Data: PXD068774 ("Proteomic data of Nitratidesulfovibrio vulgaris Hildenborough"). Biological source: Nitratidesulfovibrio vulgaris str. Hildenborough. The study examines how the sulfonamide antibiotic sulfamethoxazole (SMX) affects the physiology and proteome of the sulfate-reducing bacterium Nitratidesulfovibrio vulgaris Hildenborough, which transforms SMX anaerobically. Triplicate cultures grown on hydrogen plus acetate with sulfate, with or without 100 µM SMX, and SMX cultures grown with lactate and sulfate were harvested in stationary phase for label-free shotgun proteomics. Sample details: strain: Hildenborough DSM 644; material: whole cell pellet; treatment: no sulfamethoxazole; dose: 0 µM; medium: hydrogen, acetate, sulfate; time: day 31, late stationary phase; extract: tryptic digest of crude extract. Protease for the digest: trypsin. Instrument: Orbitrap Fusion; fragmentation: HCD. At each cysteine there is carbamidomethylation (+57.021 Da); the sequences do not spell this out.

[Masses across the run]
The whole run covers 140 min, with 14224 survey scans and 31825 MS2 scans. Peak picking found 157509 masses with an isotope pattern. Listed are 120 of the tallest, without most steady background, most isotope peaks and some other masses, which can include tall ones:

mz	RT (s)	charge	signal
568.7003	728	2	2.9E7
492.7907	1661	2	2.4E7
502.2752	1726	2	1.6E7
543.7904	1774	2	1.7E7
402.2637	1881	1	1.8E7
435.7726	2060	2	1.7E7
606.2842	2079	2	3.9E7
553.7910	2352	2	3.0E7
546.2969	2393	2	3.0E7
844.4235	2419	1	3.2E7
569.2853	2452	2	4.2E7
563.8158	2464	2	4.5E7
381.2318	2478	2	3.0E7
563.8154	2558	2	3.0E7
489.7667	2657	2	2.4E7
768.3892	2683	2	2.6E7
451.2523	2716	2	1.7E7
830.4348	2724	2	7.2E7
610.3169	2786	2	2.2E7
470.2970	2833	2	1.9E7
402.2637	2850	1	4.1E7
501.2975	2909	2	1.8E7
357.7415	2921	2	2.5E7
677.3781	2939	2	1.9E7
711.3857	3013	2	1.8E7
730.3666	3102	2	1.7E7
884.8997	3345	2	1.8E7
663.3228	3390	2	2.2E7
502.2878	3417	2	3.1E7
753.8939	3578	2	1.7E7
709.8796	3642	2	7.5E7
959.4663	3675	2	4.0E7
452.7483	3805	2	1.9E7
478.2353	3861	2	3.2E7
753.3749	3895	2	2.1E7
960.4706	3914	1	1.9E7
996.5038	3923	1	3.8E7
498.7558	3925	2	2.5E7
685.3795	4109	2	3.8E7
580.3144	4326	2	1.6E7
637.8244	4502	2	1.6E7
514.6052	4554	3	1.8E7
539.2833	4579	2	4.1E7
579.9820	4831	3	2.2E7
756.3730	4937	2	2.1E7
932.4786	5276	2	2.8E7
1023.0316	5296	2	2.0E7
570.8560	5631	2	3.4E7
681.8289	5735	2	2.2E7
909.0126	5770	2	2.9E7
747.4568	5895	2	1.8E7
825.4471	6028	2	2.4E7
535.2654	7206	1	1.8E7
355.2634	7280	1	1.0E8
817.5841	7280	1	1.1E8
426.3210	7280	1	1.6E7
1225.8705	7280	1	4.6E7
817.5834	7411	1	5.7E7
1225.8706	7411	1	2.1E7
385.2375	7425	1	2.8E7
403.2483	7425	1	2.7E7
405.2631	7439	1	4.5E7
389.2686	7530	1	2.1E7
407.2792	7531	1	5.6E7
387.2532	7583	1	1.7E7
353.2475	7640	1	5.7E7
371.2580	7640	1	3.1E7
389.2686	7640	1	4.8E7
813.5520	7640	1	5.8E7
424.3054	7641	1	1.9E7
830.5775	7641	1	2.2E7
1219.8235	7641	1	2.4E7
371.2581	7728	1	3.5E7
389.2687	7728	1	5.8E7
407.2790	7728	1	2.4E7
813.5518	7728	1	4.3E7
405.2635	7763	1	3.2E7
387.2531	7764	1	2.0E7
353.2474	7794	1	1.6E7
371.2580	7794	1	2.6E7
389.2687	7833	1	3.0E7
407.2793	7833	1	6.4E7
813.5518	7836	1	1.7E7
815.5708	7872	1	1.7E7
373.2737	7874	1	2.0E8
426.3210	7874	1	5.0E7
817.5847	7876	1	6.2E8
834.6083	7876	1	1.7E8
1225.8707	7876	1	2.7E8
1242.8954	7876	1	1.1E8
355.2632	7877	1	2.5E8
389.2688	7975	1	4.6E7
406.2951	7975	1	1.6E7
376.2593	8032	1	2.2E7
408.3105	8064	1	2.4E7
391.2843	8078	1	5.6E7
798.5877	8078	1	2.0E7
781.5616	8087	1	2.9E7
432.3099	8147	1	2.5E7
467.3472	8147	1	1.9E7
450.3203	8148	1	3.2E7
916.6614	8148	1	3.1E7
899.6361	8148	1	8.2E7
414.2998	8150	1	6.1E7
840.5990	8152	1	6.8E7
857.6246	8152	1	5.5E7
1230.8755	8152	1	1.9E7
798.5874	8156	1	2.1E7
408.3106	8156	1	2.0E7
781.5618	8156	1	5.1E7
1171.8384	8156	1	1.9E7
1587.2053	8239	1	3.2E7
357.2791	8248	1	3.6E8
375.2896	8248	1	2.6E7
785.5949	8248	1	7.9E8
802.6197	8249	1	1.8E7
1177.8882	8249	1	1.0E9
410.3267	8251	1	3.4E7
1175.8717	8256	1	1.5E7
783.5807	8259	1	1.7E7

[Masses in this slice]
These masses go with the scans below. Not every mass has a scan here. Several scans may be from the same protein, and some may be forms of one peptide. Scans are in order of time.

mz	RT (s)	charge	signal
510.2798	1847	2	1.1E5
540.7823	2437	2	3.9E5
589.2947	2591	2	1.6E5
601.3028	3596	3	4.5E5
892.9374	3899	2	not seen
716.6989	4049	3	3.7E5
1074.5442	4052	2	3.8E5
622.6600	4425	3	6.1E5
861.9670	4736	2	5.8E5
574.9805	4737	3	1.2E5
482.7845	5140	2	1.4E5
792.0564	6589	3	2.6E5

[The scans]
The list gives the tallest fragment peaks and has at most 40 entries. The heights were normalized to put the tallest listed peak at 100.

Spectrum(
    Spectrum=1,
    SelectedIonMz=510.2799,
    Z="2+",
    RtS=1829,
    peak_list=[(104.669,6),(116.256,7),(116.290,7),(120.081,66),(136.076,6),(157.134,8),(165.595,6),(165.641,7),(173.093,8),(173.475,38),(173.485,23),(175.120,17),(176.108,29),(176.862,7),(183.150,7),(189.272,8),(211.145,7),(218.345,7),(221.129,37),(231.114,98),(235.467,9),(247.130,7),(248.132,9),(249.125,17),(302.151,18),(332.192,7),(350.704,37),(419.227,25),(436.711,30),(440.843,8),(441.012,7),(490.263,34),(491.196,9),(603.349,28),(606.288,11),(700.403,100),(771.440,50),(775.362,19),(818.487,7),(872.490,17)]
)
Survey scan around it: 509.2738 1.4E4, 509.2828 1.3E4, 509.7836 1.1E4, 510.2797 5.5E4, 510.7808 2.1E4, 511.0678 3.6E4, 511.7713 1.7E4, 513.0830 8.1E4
Call: FTAPLASGQK
Match probability: 0.99
Source protein: Uncharacterized protein (DVU_0495, Q72ES4)
Labelled peaks: {"imm F": 120.081, "internal-TA": 173.093, "internal-PL-CO": 183.150, "internal-PL": 211.145, "a2": 221.129, "b2-H2O": 231.114, "b2": 249.125, "b3-H2O": 302.151, "y3": 332.192, "y7++": 350.704, "y4": 419.227, "y5": 490.263, "y6": 603.349, "y7": 700.403, "y8": 771.440, "y9": 872.490}

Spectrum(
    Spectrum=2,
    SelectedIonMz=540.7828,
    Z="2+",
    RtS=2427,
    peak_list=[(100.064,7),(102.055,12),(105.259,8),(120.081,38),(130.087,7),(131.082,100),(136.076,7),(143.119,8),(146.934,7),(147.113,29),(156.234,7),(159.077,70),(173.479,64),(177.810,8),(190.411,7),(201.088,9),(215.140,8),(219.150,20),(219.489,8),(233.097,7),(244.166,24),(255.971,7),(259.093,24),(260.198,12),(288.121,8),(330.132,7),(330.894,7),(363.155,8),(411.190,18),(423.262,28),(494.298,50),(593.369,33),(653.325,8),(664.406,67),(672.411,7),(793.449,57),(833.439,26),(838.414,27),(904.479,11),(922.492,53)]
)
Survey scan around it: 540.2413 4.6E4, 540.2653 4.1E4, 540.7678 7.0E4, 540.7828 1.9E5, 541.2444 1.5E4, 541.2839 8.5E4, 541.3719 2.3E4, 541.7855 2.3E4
Call: SAEEAVAYLK
Match probability: 0.99
Source protein: Aspartyl/glutamyl-tRNA(Asn/Gln) amidotransferase subunit B (gatB, Q72AV5)
Labelled peaks: {"imm E": 102.055, "y1-NH3": 130.087, "a2": 131.082, "imm Y": 136.076, "y1": 147.113, "b2": 159.077, "internal-AE": 201.088, "internal-EE": 259.093, "y2": 260.198, "b3": 288.121, "internal-AEE": 330.132, "y3": 423.262, "y4": 494.298, "y5": 593.369, "y6": 664.406, "y7": 793.449, "y8-H2O": 904.479, "y8": 922.492}

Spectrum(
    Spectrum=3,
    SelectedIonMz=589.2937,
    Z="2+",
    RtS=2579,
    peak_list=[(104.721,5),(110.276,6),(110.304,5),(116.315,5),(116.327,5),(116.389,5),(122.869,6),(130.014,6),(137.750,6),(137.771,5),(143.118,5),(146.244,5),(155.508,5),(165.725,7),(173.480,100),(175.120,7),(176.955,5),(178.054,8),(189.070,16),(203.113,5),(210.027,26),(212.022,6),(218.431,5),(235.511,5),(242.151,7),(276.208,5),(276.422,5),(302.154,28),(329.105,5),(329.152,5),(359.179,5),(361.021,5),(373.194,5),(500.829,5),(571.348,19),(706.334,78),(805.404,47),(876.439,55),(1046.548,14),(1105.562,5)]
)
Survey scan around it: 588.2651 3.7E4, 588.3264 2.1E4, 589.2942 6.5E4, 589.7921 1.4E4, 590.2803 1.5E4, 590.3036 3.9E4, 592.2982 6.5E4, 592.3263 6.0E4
Call: MGIAVGCTVNR
Match probability: 0.99
Source protein: Aspartyl/glutamyl-tRNA(Asn/Gln) amidotransferase subunit B (gatB, Q72AV5)
Labelled peaks: {"y1": 175.120, "b2": 189.070, "internal-GIA": 242.151, "b3": 302.154, "b4": 373.194, "y6": 706.334, "y7": 805.404, "y8": 876.439, "y10": 1046.548}

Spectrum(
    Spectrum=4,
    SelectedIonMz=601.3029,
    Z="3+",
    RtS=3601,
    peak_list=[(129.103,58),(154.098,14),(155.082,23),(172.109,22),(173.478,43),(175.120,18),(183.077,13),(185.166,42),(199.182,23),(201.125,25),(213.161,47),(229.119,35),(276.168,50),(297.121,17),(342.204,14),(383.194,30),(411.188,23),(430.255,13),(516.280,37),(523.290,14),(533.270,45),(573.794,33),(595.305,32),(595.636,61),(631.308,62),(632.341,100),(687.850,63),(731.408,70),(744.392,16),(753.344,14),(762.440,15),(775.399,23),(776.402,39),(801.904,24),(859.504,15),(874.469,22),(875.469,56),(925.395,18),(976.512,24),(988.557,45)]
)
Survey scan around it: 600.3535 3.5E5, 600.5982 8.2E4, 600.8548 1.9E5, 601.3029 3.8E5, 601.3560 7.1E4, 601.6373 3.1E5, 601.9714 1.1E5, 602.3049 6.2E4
Call: QADLLDDGDKVVQETR
Match probability: 0.99
Source protein: Aspartyl/glutamyl-tRNA(Asn/Gln) amidotransferase subunit B (gatB, Q72AV5)
Labelled peaks: {"a2": 172.109, "y1": 175.120, "b2-NH3": 183.077, "internal-DL-CO": 201.125, "internal-DL": 229.119, "y2": 276.168, "b3-H2O": 297.121, "internal-DLL": 342.204, "b4-NH3": 411.188, "y7++": 430.255, "y9++": 516.280, "b5-H2O": 523.290, "y4": 533.270, "y10++": 573.794, "precursor-H2O+++": 595.305, "precursor-NH3+++": 595.636, "y11++": 631.308, "y5": 632.341, "y12++": 687.850, "y6": 731.408, "y13++": 744.392, "b7-H2O": 753.344, "y14++": 801.904, "y7": 859.504, "b9-H2O": 925.395}

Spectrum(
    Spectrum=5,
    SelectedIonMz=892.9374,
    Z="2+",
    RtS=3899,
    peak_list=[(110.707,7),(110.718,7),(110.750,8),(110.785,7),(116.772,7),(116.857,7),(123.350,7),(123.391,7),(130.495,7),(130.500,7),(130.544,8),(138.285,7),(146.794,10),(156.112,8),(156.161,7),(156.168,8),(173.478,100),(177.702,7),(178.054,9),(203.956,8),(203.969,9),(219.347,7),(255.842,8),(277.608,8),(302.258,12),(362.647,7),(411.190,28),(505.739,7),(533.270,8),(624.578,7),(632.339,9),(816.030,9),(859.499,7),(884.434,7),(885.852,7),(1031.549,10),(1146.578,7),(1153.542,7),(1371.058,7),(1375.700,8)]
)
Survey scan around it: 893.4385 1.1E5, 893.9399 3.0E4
Compared with scan 4, the neutral mass is about 17.03 Da lighter. The peaks in common include scan 4's y4, y5 and y7.
Call: [Gln->pyro-Glu]-QADLLDDGDKVVQETR
Match probability: 0.90
Source protein: Aspartyl/glutamyl-tRNA(Asn/Gln) amidotransferase subunit B (gatB, Q72AV5)
Labelled peaks: {"b4": 411.190, "y4": 533.270, "y5": 632.339, "y7": 859.499, "precursor-NH3++": 884.434, "y9": 1031.549, "y10": 1146.578, "b11": 1153.542}

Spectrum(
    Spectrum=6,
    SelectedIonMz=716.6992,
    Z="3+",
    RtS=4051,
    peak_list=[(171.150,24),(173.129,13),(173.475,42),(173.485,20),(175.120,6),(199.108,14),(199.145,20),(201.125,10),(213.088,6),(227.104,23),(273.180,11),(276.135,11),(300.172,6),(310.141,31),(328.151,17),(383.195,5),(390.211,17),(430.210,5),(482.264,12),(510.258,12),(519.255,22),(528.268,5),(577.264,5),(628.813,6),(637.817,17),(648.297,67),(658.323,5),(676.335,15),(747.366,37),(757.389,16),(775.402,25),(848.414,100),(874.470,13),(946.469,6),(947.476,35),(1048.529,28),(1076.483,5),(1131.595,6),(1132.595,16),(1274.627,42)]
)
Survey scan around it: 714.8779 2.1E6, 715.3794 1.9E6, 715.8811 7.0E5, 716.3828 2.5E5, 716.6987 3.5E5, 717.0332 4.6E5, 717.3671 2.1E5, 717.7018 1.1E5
Call: VVETAFGAVPETVTVEESGAR
Match probability: 0.99
Source protein: Uncharacterized protein (DVU_0495, Q72ES4)
Labelled peaks: {"a2": 171.150, "internal-TV-CO": 173.129, "y1": 175.120, "internal-PE-CO": 199.108, "b2": 199.145, "internal-TV": 201.125, "internal-PE": 227.104, "internal-AFG": 276.135, "internal-PET-H2O": 310.141, "internal-PET": 328.151, "y4": 390.211, "b5-H2O": 482.264, "y5": 519.255, "internal-PETVT": 528.268, "y12-H2O++": 628.813, "y12++": 637.817, "y6": 648.297, "y7": 747.366, "b8-H2O": 757.389, "b8": 775.402, "y8": 848.414, "b9": 874.470, "y9": 947.476, "y10": 1048.529, "y12": 1274.627}

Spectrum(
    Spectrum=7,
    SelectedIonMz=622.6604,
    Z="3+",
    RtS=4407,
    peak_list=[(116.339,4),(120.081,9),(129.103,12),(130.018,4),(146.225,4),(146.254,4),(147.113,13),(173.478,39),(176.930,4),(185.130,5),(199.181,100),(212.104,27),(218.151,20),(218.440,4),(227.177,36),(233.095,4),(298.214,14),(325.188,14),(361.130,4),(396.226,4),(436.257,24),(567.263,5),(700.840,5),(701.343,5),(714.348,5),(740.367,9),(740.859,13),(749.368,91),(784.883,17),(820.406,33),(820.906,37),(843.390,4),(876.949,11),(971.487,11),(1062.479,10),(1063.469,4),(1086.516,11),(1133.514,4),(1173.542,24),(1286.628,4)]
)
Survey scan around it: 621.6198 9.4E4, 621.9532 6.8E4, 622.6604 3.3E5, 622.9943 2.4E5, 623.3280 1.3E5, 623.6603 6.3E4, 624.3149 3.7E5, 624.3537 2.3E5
Call: IIAAPNLSDKEYDAFAK
Match probability: 0.99
Source protein: LUD domain-containing protein (DVU_3032, Q726S4)
Labelled peaks: {"imm F": 120.081, "y1-H2O": 129.103, "y1": 147.113, "internal-IA": 185.130, "a2": 199.181, "internal-PN": 212.104, "y2": 218.151, "b2": 227.177, "b3": 298.214, "internal-PNL": 325.188, "internal-APNL": 396.226, "y4": 436.257, "y12++": 700.840, "y12++ M+1": 701.343, "y6": 714.348, "y13-H2O++": 740.367, "y13-NH3++": 740.859, "y13++": 749.368, "y14++": 784.883, "y15++": 820.406, "y15++ M+1": 820.906, "y7": 843.390, "y16++": 876.949, "y8": 971.487, "y9": 1086.516, "y10": 1173.542, "y11": 1286.628}

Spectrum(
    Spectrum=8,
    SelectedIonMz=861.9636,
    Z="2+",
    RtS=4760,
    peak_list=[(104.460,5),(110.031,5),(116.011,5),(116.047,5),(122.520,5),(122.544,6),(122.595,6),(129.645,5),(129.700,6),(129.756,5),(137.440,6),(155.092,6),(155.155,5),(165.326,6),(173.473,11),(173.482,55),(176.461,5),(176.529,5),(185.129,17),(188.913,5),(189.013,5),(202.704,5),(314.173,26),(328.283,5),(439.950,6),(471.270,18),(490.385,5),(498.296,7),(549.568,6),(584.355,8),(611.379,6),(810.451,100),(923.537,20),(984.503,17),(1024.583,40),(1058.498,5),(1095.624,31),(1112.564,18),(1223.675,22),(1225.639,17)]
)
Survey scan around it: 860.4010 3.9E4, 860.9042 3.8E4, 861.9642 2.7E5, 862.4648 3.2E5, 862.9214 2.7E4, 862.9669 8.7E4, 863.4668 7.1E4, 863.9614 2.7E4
Call: LAEWQATLPELPQAR
Match probability: 0.99
Source protein: Aspartyl/glutamyl-tRNA(Asn/Gln) amidotransferase subunit B (gatB, Q72AV5)
Labelled peaks: {"b2": 185.129, "b3": 314.173, "y4": 471.270, "y5": 584.355, "y7": 810.451, "y8": 923.537, "y9": 1024.583, "y10": 1095.624, "y11": 1223.675}

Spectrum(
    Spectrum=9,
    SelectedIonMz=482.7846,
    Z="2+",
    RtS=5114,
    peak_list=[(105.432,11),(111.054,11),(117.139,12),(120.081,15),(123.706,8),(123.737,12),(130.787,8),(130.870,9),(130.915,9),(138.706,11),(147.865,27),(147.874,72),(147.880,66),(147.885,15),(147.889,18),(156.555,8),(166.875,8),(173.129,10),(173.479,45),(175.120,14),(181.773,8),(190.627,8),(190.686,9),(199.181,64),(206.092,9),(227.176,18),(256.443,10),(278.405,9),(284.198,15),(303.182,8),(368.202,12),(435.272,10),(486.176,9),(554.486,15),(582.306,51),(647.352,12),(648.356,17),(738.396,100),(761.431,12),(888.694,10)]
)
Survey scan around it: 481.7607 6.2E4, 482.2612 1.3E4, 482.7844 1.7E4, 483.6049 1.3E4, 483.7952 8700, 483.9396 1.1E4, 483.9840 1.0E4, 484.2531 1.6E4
Call: LIGVPFYR
Match probability: 0.95
Source protein: Uncharacterized protein (DVU_0495, Q72ES4)
Labelled peaks: {"imm F": 120.081, "y1": 175.120, "a2": 199.181, "b2": 227.176, "b3": 284.198, "y4": 582.306, "y6": 738.396}

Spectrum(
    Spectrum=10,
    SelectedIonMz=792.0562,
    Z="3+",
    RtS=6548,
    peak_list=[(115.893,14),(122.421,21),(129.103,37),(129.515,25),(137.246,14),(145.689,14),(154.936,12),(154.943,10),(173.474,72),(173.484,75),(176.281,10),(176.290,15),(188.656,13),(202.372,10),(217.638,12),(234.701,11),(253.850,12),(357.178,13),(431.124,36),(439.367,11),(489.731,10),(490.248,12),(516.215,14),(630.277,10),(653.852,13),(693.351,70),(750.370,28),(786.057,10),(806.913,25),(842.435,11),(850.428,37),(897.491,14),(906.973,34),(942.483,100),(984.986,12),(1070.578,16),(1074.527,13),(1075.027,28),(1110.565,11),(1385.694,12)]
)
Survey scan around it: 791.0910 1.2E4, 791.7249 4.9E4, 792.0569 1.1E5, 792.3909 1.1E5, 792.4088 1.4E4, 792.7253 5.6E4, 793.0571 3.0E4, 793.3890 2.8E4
Call: QGDM[Oxidation]ILSGEGADIKPGNALPMSR with an M+1 precursor
Match probability: 0.90
Source protein: Large ribosomal subunit protein uL2 (rplB, Q72CH7)
Labelled peaks: {"internal-GADI": 357.178, "b4-NH3": 431.124, "y4": 490.248, "precursor-NH3+++": 786.057, "y16++": 806.913, "y17++": 850.428, "y18++": 906.973, "y9": 942.483, "y10": 1070.578}

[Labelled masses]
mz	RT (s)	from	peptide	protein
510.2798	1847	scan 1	FTAPLASGQK	Uncharacterized protein (Q72ES4)
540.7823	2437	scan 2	SAEEAVAYLK	gatB
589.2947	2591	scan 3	MGIAVGCTVNR	gatB
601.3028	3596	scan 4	QADLLDDGDKVVQETR	gatB
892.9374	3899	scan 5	[Gln->pyro-Glu]-QADLLDDGDKVVQETR	gatB
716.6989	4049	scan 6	VVETAFGAVPETVTVEESGAR	Uncharacterized protein (Q72ES4)
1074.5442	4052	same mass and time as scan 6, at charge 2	VVETAFGAVPETVTVEESGAR	Uncharacterized protein (Q72ES4)
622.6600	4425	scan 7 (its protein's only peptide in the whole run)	IIAAPNLSDKEYDAFAK	LUD domain-containing protein (Q726S4) (rests on one peptide)
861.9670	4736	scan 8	LAEWQATLPELPQAR	gatB
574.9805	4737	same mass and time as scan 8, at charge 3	LAEWQATLPELPQAR	gatB
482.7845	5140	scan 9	LIGVPFYR	Uncharacterized protein (Q72ES4)
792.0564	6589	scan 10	QGDM[Oxidation]ILSGEGADIKPGNALPMSR with an M+1 precursor	rplB

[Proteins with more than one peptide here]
- Scans 1, 6 and 9: 3 peptides of Uncharacterized protein (DVU_0495, Q72ES4). These scans cover residues 99-106 and 173-203 of its 398 residues.
- Scans 2, 3, 4, 5 and 8: 4 peptides of Aspartyl/glutamyl-tRNA(Asn/Gln) amidotransferase subunit B (gatB, Q72AV5). These scans cover residues 63-73, 162-171, 234-249 and 288-302 of its 476 residues.